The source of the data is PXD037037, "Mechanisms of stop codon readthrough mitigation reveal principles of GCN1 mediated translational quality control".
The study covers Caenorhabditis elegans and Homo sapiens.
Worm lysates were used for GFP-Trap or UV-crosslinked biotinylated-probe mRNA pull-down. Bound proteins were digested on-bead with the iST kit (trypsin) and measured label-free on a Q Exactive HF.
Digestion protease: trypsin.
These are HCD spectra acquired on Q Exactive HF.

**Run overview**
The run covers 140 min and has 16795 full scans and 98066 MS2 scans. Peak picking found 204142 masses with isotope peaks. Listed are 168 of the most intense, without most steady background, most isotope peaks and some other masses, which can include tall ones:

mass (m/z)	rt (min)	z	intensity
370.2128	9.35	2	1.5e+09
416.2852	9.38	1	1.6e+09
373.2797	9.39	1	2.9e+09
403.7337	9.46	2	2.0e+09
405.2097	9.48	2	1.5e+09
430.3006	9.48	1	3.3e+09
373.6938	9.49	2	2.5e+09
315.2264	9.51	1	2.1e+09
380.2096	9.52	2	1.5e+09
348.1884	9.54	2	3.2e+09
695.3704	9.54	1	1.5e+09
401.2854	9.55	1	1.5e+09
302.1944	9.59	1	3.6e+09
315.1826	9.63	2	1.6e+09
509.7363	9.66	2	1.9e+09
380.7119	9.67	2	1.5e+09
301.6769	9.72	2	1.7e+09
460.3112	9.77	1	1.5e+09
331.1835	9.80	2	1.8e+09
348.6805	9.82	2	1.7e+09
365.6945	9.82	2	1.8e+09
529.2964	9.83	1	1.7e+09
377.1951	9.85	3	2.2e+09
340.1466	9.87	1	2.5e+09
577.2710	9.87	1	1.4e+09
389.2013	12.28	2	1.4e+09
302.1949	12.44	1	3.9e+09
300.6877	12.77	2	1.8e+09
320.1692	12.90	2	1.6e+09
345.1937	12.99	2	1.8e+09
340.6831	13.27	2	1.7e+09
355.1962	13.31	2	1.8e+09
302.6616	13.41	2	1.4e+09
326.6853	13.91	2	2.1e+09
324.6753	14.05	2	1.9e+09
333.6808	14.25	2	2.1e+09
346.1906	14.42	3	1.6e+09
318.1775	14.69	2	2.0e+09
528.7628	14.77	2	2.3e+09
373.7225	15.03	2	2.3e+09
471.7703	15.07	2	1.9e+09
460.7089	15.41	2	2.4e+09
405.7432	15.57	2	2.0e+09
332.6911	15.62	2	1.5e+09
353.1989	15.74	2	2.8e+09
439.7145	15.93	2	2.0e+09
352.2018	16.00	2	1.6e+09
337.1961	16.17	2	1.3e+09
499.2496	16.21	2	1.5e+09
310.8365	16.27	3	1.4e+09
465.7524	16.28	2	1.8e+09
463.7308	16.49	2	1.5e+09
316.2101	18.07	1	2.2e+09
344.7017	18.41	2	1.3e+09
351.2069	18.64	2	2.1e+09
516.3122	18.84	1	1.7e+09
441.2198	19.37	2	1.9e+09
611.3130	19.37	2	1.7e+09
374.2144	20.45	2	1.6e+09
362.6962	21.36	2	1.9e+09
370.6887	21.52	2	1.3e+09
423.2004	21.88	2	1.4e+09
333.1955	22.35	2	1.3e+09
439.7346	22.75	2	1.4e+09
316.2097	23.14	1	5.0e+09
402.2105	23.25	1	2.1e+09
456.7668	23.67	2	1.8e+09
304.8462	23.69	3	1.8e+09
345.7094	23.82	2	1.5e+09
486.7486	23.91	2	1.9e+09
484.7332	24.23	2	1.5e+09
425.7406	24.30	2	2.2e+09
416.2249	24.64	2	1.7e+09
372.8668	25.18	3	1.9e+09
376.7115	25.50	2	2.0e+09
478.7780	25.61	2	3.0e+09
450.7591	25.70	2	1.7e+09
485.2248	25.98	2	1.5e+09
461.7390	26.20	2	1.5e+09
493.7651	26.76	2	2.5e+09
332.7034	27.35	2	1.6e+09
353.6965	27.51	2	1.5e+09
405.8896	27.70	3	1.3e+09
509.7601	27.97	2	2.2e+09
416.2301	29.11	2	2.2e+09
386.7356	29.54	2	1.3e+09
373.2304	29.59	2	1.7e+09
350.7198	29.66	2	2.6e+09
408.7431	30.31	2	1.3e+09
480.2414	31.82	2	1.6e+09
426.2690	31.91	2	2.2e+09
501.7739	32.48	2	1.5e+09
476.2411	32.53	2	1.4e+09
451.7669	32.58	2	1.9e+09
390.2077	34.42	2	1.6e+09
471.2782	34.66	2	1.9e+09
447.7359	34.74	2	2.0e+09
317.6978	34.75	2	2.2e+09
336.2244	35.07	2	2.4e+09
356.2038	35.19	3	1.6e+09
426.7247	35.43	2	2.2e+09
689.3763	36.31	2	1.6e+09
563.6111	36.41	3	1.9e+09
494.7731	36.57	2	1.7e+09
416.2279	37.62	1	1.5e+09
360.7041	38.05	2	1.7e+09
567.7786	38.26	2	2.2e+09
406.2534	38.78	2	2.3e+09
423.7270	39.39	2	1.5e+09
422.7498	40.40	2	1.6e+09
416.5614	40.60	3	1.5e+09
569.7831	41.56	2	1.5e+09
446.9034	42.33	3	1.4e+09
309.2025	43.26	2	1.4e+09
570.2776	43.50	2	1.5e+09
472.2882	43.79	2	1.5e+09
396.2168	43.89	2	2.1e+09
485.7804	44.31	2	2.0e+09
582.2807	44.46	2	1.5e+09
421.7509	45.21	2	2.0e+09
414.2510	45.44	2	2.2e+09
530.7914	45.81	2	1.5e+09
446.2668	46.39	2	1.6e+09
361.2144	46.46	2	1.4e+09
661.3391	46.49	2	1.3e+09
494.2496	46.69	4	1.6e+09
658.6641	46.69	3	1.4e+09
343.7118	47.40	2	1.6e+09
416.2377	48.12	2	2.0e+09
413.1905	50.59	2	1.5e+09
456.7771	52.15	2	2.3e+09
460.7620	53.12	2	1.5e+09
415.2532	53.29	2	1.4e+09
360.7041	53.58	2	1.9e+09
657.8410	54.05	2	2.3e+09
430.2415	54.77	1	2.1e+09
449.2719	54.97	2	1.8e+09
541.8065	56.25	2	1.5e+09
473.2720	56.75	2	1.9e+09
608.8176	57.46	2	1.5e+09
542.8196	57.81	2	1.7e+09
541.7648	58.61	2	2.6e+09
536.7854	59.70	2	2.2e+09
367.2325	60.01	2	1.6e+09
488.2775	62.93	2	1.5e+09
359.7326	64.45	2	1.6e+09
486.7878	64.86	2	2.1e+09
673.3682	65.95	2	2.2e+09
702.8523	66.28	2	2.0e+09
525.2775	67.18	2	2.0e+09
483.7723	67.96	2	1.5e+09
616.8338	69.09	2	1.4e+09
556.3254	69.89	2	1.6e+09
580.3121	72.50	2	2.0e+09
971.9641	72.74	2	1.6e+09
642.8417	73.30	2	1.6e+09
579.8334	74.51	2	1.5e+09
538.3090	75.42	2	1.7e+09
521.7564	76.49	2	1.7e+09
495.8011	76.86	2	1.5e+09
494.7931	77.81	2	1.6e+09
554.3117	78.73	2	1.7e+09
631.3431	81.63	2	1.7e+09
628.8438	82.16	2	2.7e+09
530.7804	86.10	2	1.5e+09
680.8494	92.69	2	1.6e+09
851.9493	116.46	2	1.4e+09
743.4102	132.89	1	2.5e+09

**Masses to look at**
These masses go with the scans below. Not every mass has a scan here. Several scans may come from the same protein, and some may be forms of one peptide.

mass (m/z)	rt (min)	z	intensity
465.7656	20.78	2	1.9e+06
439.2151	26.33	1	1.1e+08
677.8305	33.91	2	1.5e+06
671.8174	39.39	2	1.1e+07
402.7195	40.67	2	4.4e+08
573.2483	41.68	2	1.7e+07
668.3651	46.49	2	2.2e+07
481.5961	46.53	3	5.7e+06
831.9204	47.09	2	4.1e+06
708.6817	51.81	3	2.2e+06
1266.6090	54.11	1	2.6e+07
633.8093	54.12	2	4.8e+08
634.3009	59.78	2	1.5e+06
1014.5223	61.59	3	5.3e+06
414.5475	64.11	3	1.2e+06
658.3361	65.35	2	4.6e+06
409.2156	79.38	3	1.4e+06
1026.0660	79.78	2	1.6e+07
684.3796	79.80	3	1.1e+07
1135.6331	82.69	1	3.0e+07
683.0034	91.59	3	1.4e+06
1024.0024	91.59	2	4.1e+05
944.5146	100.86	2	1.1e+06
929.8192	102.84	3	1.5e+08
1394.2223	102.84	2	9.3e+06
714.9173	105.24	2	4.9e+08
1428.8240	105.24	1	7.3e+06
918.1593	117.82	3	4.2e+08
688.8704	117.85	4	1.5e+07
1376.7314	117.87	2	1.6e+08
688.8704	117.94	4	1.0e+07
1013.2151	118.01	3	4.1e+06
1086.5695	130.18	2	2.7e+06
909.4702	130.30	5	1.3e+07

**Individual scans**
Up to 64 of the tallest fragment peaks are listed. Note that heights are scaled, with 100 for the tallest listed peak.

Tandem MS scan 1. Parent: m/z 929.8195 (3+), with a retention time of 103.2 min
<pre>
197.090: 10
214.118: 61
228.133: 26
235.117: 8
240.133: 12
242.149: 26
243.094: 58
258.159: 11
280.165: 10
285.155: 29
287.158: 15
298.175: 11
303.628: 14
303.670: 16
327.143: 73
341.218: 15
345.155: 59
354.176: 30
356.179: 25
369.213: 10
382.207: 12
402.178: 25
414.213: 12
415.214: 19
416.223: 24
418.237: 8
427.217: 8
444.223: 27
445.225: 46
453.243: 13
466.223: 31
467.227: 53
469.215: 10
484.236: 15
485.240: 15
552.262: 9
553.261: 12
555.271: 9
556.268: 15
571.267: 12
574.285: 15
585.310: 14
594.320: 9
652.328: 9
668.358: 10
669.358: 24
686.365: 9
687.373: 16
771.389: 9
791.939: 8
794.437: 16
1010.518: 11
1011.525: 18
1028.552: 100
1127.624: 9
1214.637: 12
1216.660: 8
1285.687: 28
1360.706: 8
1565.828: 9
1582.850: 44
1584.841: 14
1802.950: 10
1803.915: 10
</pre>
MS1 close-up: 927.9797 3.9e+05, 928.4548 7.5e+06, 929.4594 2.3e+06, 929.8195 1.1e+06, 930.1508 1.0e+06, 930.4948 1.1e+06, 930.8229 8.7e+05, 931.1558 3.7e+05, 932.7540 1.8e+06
Call: NVASVC[Carbamidomethyl]LQIGYPTVASVPHSIINGYK, 90%
Peak annotations:
1028.55	y9
214.12	b2
1582.85	y15
354.18	b4-H2O
285.16	b3
1285.69	y12
402.18	int. C[Carbamidomethyl]LQ
1011.53	y9-NH3
794.44	y7
341.22	int. IIN
453.24	b5-H2O
1214.64	y11
298.18	int. PTV
280.17	int. PTV-H2O
369.21	int. PTVA
197.09	b2-NH3
1802.95	y17
1127.62	y10
1565.83	y15-NH3
594.32	y5
791.94	y15^2

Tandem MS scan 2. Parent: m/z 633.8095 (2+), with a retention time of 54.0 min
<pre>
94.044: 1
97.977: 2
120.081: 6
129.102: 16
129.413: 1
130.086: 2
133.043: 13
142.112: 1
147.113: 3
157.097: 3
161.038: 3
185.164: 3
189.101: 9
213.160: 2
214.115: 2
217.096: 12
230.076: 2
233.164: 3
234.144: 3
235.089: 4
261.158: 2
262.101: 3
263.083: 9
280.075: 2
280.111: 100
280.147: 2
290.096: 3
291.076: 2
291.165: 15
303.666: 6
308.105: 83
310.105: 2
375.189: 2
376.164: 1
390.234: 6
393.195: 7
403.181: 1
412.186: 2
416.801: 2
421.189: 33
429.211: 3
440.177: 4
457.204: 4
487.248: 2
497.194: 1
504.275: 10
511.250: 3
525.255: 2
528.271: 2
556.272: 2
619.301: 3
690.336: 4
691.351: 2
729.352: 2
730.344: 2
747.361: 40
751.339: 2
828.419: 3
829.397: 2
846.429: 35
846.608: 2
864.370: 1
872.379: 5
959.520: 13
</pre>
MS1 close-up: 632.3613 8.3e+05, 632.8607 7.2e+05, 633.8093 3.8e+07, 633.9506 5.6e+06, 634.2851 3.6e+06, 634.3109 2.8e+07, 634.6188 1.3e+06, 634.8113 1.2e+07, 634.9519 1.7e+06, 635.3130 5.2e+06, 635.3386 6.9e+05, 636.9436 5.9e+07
Call: C[Carbamidomethyl]FIVGADNVGSK, 99%
Peak annotations:
280.11	a2
308.11	b2
747.36	y8
846.43	y9
421.19	b3
129.10	y1-H2O
291.17	y3
959.52	y10
133.04	a1
504.28	y5
393.20	a3
390.23	y4
120.08	imm(F)
690.34	y7
233.16	int. FI-CO
290.10	b2-H2O
147.11	y1
185.16	int. IV-CO
619.30	y6
157.10	int. VG
234.14	y2
828.42	y9-H2O
261.16	int. FI
487.25	y5-NH3
829.40	y9-NH3
729.35	y8-H2O
130.09	y1-NH3
230.08	int. DN
213.16	int. IV
403.18	b3-H2O

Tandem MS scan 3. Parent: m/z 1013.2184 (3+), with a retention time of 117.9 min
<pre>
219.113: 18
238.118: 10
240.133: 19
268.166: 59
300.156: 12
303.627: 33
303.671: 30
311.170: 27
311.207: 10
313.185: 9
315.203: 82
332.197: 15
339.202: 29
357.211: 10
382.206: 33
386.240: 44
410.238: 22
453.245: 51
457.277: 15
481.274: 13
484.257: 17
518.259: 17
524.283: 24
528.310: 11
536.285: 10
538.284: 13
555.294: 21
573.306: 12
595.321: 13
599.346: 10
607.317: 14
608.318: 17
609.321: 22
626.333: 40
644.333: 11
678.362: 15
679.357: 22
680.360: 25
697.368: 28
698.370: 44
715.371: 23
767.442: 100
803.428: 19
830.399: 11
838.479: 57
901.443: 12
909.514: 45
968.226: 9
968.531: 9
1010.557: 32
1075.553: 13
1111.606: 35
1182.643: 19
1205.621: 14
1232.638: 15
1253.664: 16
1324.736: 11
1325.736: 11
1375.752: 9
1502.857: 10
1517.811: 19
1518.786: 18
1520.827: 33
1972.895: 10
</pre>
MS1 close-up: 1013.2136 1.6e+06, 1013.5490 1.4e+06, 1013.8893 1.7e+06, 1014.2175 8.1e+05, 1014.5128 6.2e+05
Call: VK[Carboxymethyl]AFLADPSAFVAAAPVAAATTAAPAAAAAPAK, 70%
Peak annotations:
767.44	y9
315.20	y3
268.17	b2-H2O
838.48	y10
453.25	int. PAAAAA
909.51	y11
386.24	y4
1111.61	y13
382.21	int. PAAAA
1520.83	y18
1010.56	y12
339.20	b3-H2O
311.17	int. AAAP
715.37	b14-NH3^2
679.36	b13-H2O^2
410.24	int. PVAAA
240.13	int. AAP
1517.81	b15
803.43	b7
1182.64	y14
219.11	int. AF
1253.66	y15
332.20	int. AFL
457.28	y5
1205.62	b11
573.31	int. PSAFVA
300.16	int. LAD
644.33	b12-NH3^2
1325.74	y16 iso1
1324.74	y16
528.31	y6
357.21	b3
1502.86	y18-H2O
599.35	y7
313.19	int. VAAA
1375.75	b13

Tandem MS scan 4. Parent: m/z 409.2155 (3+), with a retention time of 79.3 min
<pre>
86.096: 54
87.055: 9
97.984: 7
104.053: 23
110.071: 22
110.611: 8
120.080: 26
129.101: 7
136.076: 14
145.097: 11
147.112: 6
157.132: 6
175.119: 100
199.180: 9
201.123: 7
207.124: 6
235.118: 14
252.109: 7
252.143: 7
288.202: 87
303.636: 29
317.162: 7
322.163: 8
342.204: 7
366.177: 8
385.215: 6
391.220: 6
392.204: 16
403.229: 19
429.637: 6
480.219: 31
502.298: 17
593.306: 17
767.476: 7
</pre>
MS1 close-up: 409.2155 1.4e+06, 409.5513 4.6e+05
Call: DLHNLMVDLR, 99%
Peak annotations:
175.12	y1
288.20	y2
86.10	imm(L/I)
480.22	b4
104.05	imm(M)
110.07	imm(H)
403.23	y3
502.30	y4
593.31	b5
87.06	imm(N)
366.18	b3
201.12	a2
252.11	int. HN
385.22	y3-H2O

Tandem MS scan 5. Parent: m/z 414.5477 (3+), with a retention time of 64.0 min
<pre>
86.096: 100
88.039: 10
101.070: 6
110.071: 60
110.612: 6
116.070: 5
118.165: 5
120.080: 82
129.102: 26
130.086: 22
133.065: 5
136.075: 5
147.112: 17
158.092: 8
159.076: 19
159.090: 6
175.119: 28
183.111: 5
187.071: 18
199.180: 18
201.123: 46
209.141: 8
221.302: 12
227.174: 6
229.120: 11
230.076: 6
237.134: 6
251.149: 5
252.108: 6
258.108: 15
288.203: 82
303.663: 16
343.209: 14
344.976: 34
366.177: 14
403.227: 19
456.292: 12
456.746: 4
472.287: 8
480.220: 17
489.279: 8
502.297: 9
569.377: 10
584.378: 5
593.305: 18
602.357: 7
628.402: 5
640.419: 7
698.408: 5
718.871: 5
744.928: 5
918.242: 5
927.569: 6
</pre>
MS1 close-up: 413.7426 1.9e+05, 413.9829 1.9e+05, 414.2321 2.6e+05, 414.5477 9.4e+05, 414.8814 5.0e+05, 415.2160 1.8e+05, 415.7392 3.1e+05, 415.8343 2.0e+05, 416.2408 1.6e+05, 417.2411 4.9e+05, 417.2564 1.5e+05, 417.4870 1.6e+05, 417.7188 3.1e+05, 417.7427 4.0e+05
Against scan 4, the neutral mass is about 16.00 Da heavier. The peaks in common include scan 4's b3, b4, b5, y1, y2, y3 and y4.
Call: DLHNLM[Oxidation]VDLR, 99%
Peak annotations:
86.10	imm(L/I)
288.20	y2
110.07	imm(H)
201.12	a2
175.12	y1
403.23	y3
593.31	b5
480.22	b4
366.18	b3
229.12	b2
88.04	a1
502.30	y4
158.09	y1-NH3
252.11	int. HN
251.15	int. LH

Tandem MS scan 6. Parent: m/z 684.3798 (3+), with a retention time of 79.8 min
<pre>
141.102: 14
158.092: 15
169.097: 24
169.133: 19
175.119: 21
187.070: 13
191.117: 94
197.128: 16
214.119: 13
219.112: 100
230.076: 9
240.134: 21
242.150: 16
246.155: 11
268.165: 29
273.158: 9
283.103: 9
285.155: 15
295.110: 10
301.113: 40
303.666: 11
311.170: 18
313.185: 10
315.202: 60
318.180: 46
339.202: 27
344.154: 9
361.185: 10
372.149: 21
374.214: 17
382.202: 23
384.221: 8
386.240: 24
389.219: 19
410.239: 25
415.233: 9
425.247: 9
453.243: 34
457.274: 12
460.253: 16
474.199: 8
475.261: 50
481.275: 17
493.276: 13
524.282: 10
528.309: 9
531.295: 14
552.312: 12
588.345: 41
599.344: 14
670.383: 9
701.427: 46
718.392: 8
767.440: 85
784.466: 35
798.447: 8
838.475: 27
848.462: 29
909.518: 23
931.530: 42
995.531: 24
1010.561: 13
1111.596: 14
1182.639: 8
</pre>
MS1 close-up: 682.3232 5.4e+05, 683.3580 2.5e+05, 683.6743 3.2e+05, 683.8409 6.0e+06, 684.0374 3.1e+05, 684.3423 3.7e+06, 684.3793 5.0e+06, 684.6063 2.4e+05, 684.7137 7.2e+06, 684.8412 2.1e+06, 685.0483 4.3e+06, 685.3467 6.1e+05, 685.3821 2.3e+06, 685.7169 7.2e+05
Call: AFVAAAPVAAATTAAPAAAAAPAK, 99%
Peak annotations:
219.11	b2
191.12	a2
767.44	y9
315.20	y3
318.18	b3
453.24	int. PAAAAA
268.17	int. APV
339.20	int. AAPV
838.48	y10
410.24	int. PVAAA
169.10	int. AP
386.24	y4
909.52	y11
240.13	int. AAP
169.13	int. PV-CO
389.22	b4
311.17	int. AAAP
460.25	b5
242.15	int. VAA
197.13	int. PV
285.16	int. AAAA
531.30	b6
599.34	y7
1111.60	y13
141.10	int. AP-CO
1010.56	y12
214.12	int. AAA
457.27	y5
313.19	int. VAAA
670.38	y8
528.31	y6
384.22	y9^2
798.45	b9
1182.64	y14

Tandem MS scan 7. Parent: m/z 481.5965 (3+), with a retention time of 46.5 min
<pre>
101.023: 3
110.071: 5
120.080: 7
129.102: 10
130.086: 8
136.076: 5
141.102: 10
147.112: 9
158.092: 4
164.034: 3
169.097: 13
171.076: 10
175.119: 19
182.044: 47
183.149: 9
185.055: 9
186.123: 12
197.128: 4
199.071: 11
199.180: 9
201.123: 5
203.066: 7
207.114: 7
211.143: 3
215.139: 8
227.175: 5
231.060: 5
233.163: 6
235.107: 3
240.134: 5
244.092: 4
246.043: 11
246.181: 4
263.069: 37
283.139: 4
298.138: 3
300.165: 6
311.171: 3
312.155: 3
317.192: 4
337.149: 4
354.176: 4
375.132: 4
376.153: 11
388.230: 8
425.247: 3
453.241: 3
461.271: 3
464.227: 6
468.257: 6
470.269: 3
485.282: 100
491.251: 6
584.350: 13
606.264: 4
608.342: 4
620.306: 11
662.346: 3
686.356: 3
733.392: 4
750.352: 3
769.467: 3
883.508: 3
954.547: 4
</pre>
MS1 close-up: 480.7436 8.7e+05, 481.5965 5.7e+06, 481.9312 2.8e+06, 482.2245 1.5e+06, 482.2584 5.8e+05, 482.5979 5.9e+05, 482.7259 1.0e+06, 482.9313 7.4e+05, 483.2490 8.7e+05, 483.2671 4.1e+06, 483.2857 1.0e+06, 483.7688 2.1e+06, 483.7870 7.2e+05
Call: DM[Oxidation]LLANK[Carbamidomethyl]VPAAAR, 90%
Peak annotations:
485.28	y5
263.07	b2
175.12	y1
584.35	y6
376.15	b3
199.07	b2-CH4SO
388.23	y4
468.26	y5-NH3
300.17	y3-NH3
240.13	int. PAA
158.09	y1-NH3
954.55	y9
317.19	y3
883.51	y8
470.27	int. ANK[Carbamidomethyl]V
311.17	int. PAAA
769.47	y7
312.16	b3-CH4SO

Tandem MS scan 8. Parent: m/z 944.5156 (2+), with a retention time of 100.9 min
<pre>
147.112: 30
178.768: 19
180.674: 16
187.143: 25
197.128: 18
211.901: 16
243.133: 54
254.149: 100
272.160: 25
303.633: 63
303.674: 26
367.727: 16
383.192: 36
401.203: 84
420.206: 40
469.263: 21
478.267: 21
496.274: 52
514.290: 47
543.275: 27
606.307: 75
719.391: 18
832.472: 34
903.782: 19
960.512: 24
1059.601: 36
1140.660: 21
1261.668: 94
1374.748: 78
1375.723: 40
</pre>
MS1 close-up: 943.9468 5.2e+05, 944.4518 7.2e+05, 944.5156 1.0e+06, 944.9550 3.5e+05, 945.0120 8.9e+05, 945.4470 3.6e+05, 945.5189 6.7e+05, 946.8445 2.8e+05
Call: GTIEILSDVQLIK[Carboxymethyl]TGDK, 75%
Peak annotations:
254.15	b3-H2O
1261.67	y11
401.20	b4
1374.75	y12
606.31	y5
243.13	int. IE
496.27	b5-H2O
514.29	b5
420.21	y4
1059.60	y9
383.19	b4-H2O
832.47	y7
147.11	y1
272.16	b3
719.39	y6

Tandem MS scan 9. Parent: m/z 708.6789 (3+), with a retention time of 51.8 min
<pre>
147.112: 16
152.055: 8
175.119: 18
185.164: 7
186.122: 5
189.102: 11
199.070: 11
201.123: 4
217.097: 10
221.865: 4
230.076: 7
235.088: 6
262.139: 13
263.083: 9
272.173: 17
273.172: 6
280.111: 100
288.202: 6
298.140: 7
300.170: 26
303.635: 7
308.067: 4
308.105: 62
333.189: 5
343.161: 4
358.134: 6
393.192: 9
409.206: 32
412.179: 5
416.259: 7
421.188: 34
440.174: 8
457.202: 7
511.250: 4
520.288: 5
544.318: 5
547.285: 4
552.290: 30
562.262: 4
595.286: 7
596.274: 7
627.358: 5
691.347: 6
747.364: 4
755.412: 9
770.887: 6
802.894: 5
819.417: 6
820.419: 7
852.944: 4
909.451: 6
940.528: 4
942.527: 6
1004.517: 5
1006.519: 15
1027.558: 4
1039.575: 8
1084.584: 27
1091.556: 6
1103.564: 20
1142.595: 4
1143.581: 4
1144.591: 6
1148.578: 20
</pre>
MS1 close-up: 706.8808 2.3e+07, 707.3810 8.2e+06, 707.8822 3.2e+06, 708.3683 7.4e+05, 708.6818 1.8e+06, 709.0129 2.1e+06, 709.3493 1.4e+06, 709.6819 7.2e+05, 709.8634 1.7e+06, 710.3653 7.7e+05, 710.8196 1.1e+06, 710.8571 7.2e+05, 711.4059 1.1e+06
Compared with scan 2, the neutral mass is about 857.41 Da heavier. The peaks in common include scan 2's b2 and b3. Moved by the same mass: scan 2's y1 to 1004.52 (y7 here), y2 to 1091.56 (y8 here), y3 to 1148.58 (y9 here).
Call: C[Carbamidomethyl]FIVGADNVGSK[Carbamidomethyl]QM[Oxidation]QQIR, 90%
Peak annotations:
280.11	a2
308.11	b2
421.19	b3
1084.58	y9-CH4SO
1148.58	y9
175.12	y1
755.41	y6-CH4SO
393.19	a3
416.26	y3
820.42	y6 iso1
770.89	y14-CH4SO^2
819.42	y6
1091.56	y8
691.35	y5
288.20	y2
358.13	int. GADN
802.89	y14^2
627.36	y5-CH4SO
544.32	y4
1004.52	y7
343.16	int. VGAD
940.53	y7-CH4SO
1027.56	y8-CH4SO

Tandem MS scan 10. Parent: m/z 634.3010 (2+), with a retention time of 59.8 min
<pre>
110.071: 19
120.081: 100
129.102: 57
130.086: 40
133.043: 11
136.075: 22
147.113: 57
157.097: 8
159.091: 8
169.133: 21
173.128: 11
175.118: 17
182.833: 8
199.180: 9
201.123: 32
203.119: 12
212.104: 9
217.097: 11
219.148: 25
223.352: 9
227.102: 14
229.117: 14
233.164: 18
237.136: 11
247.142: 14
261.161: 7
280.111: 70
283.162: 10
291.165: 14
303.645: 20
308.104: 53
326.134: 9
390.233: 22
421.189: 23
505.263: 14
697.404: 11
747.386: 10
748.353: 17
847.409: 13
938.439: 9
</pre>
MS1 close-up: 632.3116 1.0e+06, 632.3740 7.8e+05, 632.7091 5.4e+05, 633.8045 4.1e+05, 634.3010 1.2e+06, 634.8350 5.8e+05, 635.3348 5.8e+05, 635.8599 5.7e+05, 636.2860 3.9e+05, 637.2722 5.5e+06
Relative to scan 2, this peptide measures about 0.98 Da heavier. Recurring here: scan 2's b2, b3, y1, y3 and y4. Shifted by that mass: that scan's y5 to 505.26, y8 to 748.35, y9 to 847.41.
Call: C[Carbamidomethyl]FIVGADN[Deamidated]VGSK, 99%
Peak annotations:
120.08	imm(F)
280.11	a2
129.10	y1-H2O
147.11	y1
308.10	b2
130.09	y1-NH3
421.19	b3
390.23	y4
233.16	int. FI-CO
748.35	y8
505.26	y5
291.17	y3
847.41	y9
133.04	a1
157.10	int. VG
261.16	int. FI

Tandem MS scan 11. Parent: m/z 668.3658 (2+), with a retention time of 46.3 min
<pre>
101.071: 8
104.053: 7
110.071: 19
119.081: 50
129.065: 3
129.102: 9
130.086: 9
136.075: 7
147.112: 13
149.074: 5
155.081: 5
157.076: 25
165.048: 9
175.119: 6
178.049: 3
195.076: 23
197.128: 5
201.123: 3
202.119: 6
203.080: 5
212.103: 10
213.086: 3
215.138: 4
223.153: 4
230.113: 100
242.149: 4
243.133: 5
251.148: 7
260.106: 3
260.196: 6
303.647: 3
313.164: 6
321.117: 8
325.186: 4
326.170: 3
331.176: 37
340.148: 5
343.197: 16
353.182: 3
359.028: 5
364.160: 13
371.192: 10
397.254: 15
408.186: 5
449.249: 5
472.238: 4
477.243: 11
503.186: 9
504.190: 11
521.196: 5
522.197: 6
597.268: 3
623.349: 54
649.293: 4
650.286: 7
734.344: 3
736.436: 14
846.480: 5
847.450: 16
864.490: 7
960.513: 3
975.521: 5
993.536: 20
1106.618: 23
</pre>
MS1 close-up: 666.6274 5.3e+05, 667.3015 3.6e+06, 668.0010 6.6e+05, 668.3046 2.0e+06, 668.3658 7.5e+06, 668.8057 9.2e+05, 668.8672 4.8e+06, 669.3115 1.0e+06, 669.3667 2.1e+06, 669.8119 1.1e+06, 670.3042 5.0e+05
Call: TQLEQLPEHIK, 99%
Peak annotations:
230.11	b2
623.35	y5
1106.62	y9
993.54	y8
110.07	imm(H)
343.20	b3
397.25	y3
736.44	y6
147.11	y1
364.16	int. PEH
477.24	int. LPEH
212.10	b2-H2O
371.19	int. QLE
130.09	y1-NH3
129.10	y1-H2O
101.07	imm(Q)
864.49	y7
251.15	int. HI
202.12	a2
260.20	y2
243.13	int. LE
975.52	y8-H2O
846.48	y7-H2O
472.24	b4
325.19	b3-H2O
215.14	int. LE-CO
223.15	int. HI-CO
242.15	int. QL
213.09	b2-NH3
353.18	int. QLE-H2O
326.17	b3-NH3

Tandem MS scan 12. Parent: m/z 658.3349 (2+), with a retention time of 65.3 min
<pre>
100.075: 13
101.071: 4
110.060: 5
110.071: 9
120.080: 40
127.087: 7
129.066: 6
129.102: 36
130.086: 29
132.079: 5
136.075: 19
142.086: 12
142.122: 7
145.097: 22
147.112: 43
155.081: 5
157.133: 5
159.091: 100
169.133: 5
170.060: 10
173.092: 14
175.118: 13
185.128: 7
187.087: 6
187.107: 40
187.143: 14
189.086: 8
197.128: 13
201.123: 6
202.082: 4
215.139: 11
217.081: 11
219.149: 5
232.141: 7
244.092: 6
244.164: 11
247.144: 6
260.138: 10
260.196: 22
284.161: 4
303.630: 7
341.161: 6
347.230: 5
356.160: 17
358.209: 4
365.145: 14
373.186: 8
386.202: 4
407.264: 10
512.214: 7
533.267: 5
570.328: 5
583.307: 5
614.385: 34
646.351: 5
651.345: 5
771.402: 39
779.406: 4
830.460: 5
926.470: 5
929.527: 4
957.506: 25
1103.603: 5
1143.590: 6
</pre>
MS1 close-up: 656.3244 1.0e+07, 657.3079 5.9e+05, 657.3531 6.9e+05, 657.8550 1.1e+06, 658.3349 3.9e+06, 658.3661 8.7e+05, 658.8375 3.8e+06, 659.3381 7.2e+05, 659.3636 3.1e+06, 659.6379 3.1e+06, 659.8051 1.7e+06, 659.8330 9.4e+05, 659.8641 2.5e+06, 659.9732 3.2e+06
Call: ATWK[Carboxymethyl]SNYFLK, 75%
Peak annotations:
159.09	imm(W)
147.11	y1
120.08	imm(F)
771.40	y6
129.10	y1-H2O
130.09	y1-NH3
957.51	y7
260.20	y2
145.10	a2
136.08	imm(Y)
365.15	int. SNY
173.09	b2
407.26	y3
373.19	int. WK[Carboxymethyl]
512.21	int. SNYF
341.16	b3-H2O
1143.59	y8
570.33	y4
155.08	b2-H2O
202.08	int. SN
386.20	y6^2

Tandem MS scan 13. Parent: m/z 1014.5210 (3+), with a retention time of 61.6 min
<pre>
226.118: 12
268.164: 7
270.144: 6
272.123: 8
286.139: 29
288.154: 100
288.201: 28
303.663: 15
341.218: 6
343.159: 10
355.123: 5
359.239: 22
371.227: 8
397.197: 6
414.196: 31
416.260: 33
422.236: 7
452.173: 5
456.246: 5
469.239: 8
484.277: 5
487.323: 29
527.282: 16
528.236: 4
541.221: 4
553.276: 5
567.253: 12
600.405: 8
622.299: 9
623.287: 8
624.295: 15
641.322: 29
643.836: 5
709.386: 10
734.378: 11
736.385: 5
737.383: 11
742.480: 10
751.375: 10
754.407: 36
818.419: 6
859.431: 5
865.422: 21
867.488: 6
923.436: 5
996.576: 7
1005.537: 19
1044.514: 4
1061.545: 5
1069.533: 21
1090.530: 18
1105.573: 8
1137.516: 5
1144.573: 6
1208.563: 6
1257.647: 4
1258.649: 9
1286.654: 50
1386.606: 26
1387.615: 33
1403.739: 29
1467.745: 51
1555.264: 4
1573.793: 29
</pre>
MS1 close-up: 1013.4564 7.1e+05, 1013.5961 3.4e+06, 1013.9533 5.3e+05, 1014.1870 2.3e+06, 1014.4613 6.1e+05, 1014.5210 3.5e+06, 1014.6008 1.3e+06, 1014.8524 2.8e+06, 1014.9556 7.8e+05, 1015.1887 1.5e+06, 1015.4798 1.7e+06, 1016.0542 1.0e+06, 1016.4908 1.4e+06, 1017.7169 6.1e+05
Call: AAEAAINILKANASIC[Carbamidomethyl]FAVPDPLM[Oxidation]PDPSK isolated at M+1, 60%
Peak annotations:
754.41	b8
414.20	b5
641.32	b7
527.28	b6
624.30	b7-NH3
737.38	b8-NH3
343.16	b4
272.12	b3
867.49	b9

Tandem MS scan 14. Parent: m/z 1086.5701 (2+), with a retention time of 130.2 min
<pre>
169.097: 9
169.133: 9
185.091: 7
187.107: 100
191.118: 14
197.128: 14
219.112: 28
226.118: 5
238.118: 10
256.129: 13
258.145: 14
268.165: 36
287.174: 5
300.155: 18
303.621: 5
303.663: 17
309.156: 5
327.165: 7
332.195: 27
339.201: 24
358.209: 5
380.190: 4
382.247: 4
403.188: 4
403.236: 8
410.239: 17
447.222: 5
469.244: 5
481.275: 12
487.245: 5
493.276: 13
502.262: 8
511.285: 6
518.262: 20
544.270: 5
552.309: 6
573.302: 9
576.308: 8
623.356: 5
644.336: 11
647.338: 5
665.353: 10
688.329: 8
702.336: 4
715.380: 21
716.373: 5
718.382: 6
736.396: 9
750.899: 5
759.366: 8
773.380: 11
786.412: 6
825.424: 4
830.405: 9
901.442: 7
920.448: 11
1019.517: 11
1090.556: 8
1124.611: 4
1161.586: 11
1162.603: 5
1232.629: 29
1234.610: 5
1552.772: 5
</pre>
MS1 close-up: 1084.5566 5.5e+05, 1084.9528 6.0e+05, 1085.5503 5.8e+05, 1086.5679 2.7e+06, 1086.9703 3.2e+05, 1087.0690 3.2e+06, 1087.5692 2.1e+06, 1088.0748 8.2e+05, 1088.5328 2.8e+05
Call: AFLADPSAFVAAAPVAAATTAAPA, 99%
Peak annotations:
187.11	y2
268.17	int. APV
1232.63	b13
219.11	b2
332.20	b3
339.20	int. AAPV
518.26	b5
300.16	int. LAD
410.24	int. PVAAA
258.15	y3
191.12	a2
197.13	int. PV
256.13	int. PSA
1161.59	b12
1019.52	b10
920.45	b9
773.38	b8
238.12	int. PSA-H2O
169.10	y2-H2O
169.13	int. PV-CO
573.30	int. PSAFVA
403.24	b4
502.26	int. PSAFV
1090.56	b11
185.09	int. PS
511.29	int. PVAAAT
447.22	int. FLAD
702.34	b7

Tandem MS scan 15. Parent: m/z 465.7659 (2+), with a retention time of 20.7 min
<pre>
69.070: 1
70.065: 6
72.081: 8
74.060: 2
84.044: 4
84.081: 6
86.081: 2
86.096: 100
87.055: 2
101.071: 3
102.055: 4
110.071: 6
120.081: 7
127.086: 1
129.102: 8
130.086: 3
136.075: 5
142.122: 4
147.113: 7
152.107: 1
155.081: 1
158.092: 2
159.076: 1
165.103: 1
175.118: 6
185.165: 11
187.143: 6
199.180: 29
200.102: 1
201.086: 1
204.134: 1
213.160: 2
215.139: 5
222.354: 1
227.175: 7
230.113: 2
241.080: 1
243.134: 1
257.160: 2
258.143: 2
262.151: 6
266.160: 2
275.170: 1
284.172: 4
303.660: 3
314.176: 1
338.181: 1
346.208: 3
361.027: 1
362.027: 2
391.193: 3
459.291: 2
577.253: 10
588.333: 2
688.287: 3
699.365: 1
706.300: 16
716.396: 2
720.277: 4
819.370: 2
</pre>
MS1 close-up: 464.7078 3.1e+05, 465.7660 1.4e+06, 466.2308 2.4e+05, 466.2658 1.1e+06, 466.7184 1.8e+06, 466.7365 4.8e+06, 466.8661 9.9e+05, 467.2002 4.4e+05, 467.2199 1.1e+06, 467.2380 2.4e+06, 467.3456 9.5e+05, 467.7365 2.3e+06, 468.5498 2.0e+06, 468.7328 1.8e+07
Call: LTQELAQK, 99%
Peak annotations:
86.10	imm(L/I)
129.10	y1-H2O
147.11	y1
84.08	imm(K-NH3)
187.14	a2
215.14	b2
84.04	imm(E-H2O)
102.06	imm(E)
101.07	imm(Q)
346.21	y3
130.09	y1-NH3
74.06	imm(T)
716.40	y6
257.16	y2-H2O
258.14	y2-NH3
459.29	y4
588.33	y5
699.37	y6-NH3
275.17	y2

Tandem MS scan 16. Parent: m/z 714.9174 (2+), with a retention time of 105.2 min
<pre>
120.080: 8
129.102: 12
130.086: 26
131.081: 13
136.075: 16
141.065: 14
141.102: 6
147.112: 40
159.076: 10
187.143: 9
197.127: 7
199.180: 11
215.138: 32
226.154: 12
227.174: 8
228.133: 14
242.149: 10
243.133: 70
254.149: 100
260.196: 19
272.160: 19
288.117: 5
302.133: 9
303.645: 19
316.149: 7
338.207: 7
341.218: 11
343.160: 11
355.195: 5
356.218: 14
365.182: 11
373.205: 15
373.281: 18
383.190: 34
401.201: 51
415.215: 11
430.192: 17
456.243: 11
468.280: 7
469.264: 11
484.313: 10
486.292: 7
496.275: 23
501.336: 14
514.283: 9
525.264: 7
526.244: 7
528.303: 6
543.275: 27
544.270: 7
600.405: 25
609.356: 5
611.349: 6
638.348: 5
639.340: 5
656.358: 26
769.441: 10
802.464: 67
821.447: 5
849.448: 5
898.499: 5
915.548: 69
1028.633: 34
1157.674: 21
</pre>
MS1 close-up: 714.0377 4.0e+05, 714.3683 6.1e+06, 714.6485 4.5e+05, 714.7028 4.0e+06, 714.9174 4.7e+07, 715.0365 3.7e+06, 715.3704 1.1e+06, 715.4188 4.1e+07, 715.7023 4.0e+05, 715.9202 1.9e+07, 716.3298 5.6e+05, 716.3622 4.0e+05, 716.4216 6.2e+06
Call: GTIEILSDVQLIK, 99%
Peak annotations:
254.15	b3-H2O
243.13	int. IE
915.55	y8
802.46	y7
401.20	b4
147.11	y1
383.19	b4-H2O
1028.63	y9
215.14	int. TI
130.09	y1-NH3
600.41	y5
496.28	b5-H2O
1157.67	y10
260.20	y2
272.16	b3
373.28	y3
430.19	int. SDVQ
373.21	a4
356.22	int. IEI
501.34	y4
141.07	b2-H2O
228.13	int. VQ
131.08	a2
129.10	y1-H2O
199.18	int. IL-CO
415.22	int. LSDV
343.16	int. DVQ
456.24	int. DVQL
341.22	int. VQL
242.15	int. QL
159.08	b2
484.31	y4-NH3
302.13	int. SDV
514.28	b5
187.14	int. TI-CO
227.17	int. IL
338.21	int. IEI-H2O
316.15	int. LSD
486.29	a5
197.13	int. TI-H2O
609.36	b6-H2O

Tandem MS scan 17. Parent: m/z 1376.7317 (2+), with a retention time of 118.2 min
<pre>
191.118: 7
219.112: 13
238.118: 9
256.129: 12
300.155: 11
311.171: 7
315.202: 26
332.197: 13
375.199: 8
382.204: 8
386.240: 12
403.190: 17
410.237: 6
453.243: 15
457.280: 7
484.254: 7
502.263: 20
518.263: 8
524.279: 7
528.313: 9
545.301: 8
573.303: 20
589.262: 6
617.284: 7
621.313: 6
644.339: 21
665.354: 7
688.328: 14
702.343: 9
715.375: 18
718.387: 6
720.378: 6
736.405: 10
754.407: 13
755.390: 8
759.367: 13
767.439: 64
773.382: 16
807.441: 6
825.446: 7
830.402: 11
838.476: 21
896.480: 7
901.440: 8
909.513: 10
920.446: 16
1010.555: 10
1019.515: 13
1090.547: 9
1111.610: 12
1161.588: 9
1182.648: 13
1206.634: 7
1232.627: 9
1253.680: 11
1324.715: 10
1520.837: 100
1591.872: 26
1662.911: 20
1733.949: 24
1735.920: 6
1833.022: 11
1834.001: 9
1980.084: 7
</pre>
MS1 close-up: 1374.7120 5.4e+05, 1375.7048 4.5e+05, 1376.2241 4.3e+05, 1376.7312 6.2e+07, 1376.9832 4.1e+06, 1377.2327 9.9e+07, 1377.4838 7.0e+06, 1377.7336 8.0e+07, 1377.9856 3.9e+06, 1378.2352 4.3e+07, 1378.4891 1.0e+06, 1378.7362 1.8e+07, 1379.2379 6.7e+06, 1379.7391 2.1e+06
Against scan 14, the neutral mass is about 580.32 Da heavier. Recurring here: scan 14's b5, b7, b8, b9, b10, b11, b12 and b13. Shifted by that mass: scan 14's y2 to 767.44 (y9 here), y3 to 838.48 (y10 here).
Call: AFLADPSAFVAAAPVAAATTAAPAAAAAPAK, 99%
Peak annotations:
1520.84	y18
767.44	y9
315.20	y3
1591.87	y19
1733.95	y21
838.48	y10
573.30	int. PSAFVA
502.26	int. PSAFV
1662.91	y20
920.45	b9
773.38	b8
453.24	int. PAAAAA
1182.65	y14
219.11	b2
332.20	b3
1019.52	b10
386.24	y4
256.13	int. PSA
1111.61	y13
1833.02	y22
1253.68	y15
300.16	int. LAD
909.51	y11
1010.56	y12
1324.72	y16
238.12	int. PSA-H2O
1161.59	b12
528.31	y6
1090.55	b11
702.34	b7
1232.63	b13
382.20	int. PAAAA
518.26	b5
191.12	a2
1980.08	y23
457.28	y5
311.17	int. AAAP
410.24	int. PVAAA

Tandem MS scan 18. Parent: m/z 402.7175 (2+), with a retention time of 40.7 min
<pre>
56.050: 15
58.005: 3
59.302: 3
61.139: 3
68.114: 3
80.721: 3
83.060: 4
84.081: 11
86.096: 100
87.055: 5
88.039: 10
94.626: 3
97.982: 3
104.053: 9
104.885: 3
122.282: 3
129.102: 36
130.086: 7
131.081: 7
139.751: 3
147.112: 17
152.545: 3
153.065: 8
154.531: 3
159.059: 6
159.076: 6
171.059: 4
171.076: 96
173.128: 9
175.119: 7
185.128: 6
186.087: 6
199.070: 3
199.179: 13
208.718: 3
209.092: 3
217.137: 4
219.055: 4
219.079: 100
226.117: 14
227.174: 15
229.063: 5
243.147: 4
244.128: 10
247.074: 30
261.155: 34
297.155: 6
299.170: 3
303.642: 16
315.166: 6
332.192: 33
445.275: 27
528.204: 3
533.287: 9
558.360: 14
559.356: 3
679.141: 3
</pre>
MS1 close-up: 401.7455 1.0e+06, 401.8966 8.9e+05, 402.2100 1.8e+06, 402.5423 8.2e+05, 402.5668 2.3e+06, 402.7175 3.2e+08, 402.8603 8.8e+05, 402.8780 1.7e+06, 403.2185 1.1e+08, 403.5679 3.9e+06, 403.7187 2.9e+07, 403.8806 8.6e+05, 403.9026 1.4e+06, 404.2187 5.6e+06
Call: DMLLANK, 99%
Peak annotations:
86.10	imm(L/I)
219.08	a2
129.10	y1-H2O
261.16	y2
332.19	y3
247.07	b2
445.28	y4
147.11	y1
227.17	int. LL
558.36	y5
199.18	int. LL-CO
84.08	imm(K-NH3)
88.04	a1
244.13	y2-NH3
104.05	imm(M)
130.09	y1-NH3
186.09	int. AN
315.17	y3-NH3
185.13	int. LA
229.06	b2-H2O
87.06	imm(N)
299.17	int. LAN

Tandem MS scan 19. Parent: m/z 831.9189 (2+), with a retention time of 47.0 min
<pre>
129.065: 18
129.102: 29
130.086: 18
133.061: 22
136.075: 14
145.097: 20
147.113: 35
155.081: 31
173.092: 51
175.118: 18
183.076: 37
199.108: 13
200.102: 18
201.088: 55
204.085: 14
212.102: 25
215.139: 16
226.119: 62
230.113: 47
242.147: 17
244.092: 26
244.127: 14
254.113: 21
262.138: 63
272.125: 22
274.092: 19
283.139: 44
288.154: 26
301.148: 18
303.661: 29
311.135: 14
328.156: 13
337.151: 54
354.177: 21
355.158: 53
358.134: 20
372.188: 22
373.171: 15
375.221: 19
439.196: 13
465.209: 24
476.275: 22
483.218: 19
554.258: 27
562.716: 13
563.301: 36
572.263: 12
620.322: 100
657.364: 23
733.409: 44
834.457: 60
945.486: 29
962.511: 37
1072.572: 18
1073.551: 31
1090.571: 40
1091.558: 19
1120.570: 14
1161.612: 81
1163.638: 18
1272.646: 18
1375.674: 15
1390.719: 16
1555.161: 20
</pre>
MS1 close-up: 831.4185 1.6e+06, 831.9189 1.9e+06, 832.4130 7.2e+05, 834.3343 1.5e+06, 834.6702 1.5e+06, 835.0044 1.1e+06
Call: unidentified

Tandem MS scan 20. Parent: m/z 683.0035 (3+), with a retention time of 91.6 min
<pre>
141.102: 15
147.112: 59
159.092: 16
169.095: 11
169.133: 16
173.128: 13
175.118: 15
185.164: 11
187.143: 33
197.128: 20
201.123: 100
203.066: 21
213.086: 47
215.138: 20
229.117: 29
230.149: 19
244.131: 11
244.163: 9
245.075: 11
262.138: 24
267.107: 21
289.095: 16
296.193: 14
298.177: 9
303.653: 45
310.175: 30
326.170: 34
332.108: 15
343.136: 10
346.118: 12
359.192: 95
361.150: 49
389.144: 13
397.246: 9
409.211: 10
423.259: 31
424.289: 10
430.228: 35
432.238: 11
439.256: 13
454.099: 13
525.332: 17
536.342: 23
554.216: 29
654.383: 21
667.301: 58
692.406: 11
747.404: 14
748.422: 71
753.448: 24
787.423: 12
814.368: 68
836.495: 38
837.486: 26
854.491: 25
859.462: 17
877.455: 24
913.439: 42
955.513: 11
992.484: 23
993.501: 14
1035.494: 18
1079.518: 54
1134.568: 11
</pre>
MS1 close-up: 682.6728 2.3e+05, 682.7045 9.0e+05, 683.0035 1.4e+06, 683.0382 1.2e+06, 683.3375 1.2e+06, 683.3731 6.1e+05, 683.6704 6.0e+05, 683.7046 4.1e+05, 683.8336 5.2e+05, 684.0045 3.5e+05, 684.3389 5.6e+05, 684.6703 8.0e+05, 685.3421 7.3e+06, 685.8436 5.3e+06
Call: HESAEIFVVC[Carbamidomethyl]QGFLAPDK, 99%
Peak annotations:
359.19	y3
814.37	b7
147.11	y1
667.30	b6
913.44	b8
430.23	y4
554.22	b5
262.14	y2
267.11	b2
1035.49	y9
747.40	y7
346.12	int. C[Carbamidomethyl]QG
1134.57	y10
244.13	y2-H2O
Apparently also in the isolation window: DLTKPVVTISDEPDILYK, 3+, precursor 682.70. Ions: b2 229.12, y2 310.18, y3 423.26, y4 536.34, b6 654.38, y6 748.42, b7 753.45, b8 854.49, y8 992.48, y9 1079.52

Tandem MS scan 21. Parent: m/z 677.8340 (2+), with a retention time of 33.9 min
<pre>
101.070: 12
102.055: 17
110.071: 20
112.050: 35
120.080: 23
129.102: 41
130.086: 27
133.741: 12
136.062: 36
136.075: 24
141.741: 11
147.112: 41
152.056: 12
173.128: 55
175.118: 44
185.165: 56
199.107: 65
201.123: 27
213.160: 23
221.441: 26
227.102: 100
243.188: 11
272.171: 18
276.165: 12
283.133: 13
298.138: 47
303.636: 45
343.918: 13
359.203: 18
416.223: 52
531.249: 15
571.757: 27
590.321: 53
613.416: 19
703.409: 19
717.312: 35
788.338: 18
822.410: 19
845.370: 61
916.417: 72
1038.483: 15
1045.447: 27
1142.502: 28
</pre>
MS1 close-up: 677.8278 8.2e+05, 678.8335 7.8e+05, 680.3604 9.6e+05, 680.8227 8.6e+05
Call: VLPEAGAGEDSPGR, 99%
Peak annotations:
916.42	y10
845.37	y9
185.17	a2
416.22	y4
298.14	int. PEA
175.12	y1
717.31	y7
1142.50	y12
571.76	y12^2
1045.45	y11
213.16	b2
102.06	imm(E)
531.25	y5

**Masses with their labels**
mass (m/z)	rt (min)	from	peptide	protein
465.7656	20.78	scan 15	LTQELAQK	ZC3H7A
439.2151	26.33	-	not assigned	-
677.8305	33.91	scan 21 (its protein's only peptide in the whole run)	VLPEAGAGEDSPGR	THAP3 (rests on one peptide)
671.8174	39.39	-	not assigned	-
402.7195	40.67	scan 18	DMLLANK	RPLP0 (or a close relative)
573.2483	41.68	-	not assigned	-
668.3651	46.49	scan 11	TQLEQLPEHIK	MRPS10
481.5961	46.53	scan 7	DM[Oxidation]LLANK[Carbamidomethyl]VPAAAR	RPLP0 (or a close relative)
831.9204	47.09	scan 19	not assigned	-
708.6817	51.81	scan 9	C[Carbamidomethyl]FIVGADNVGSK[Carbamidomethyl]QM[Oxidation]QQIR	RPLP0 (or a close relative)
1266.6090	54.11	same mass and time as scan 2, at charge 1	C[Carbamidomethyl]FIVGADNVGSK	RPLP0 (or a close relative)
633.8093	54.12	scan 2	C[Carbamidomethyl]FIVGADNVGSK	RPLP0 (or a close relative)
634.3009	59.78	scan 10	C[Carbamidomethyl]FIVGADN[Deamidated]VGSK	RPLP0 (or a close relative)
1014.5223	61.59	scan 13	AAEAAINILKANASIC[Carbamidomethyl]FAVPDPLM[Oxidation]PDPSK isolated at M+1 (uncertain)	PRKRA, if the peptide is right
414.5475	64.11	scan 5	DLHNLM[Oxidation]VDLR	CCDC51
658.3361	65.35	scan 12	ATWK[Carboxymethyl]SNYFLK (uncertain)	RPLP0 (or a close relative), if the peptide is right
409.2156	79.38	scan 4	DLHNLMVDLR	CCDC51
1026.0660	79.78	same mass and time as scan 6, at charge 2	AFVAAAPVAAATTAAPAAAAAPAK	RPLP0
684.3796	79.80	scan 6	AFVAAAPVAAATTAAPAAAAAPAK	RPLP0
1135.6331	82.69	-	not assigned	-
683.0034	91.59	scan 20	HESAEIFVVC[Carbamidomethyl]QGFLAPDK	FTSJ3
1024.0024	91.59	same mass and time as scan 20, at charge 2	HESAEIFVVC[Carbamidomethyl]QGFLAPDK	FTSJ3
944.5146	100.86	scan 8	GTIEILSDVQLIK[Carboxymethyl]TGDK (uncertain)	RPLP0 (or a close relative), if the peptide is right
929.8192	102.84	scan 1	NVASVC[Carbamidomethyl]LQIGYPTVASVPHSIINGYK	RPLP0
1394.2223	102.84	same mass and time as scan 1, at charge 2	NVASVC[Carbamidomethyl]LQIGYPTVASVPHSIINGYK	RPLP0
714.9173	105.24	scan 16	GTIEILSDVQLIK	RPLP0 (or a close relative)
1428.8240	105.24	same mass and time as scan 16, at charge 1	GTIEILSDVQLIK	RPLP0 (or a close relative)
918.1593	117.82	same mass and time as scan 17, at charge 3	AFLADPSAFVAAAPVAAATTAAPAAAAAPAK	RPLP0
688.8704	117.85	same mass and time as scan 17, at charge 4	AFLADPSAFVAAAPVAAATTAAPAAAAAPAK	RPLP0
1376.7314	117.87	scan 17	AFLADPSAFVAAAPVAAATTAAPAAAAAPAK	RPLP0
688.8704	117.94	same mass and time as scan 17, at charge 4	AFLADPSAFVAAAPVAAATTAAPAAAAAPAK	RPLP0
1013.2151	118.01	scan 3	VK[Carboxymethyl]AFLADPSAFVAAAPVAAATTAAPAAAAAPAK (uncertain)	RPLP0, if the peptide is right
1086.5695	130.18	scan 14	AFLADPSAFVAAAPVAAATTAAPA	RPLP0
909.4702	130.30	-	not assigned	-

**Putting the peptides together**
- Scans 1, 2, 6, 7, 9, 10, 14, 16, 17 and 18: 9 peptides of Large ribosomal subunit protein uL10 (RPLP0, P05388, Homo sapiens). These scans cover residues 27-44, 100-112, 150-162, 221-246 and 267-297 of its 317 residues. 5 of the peptides could also come from a close relative. Scans 3, 8 and 12 may belong here too.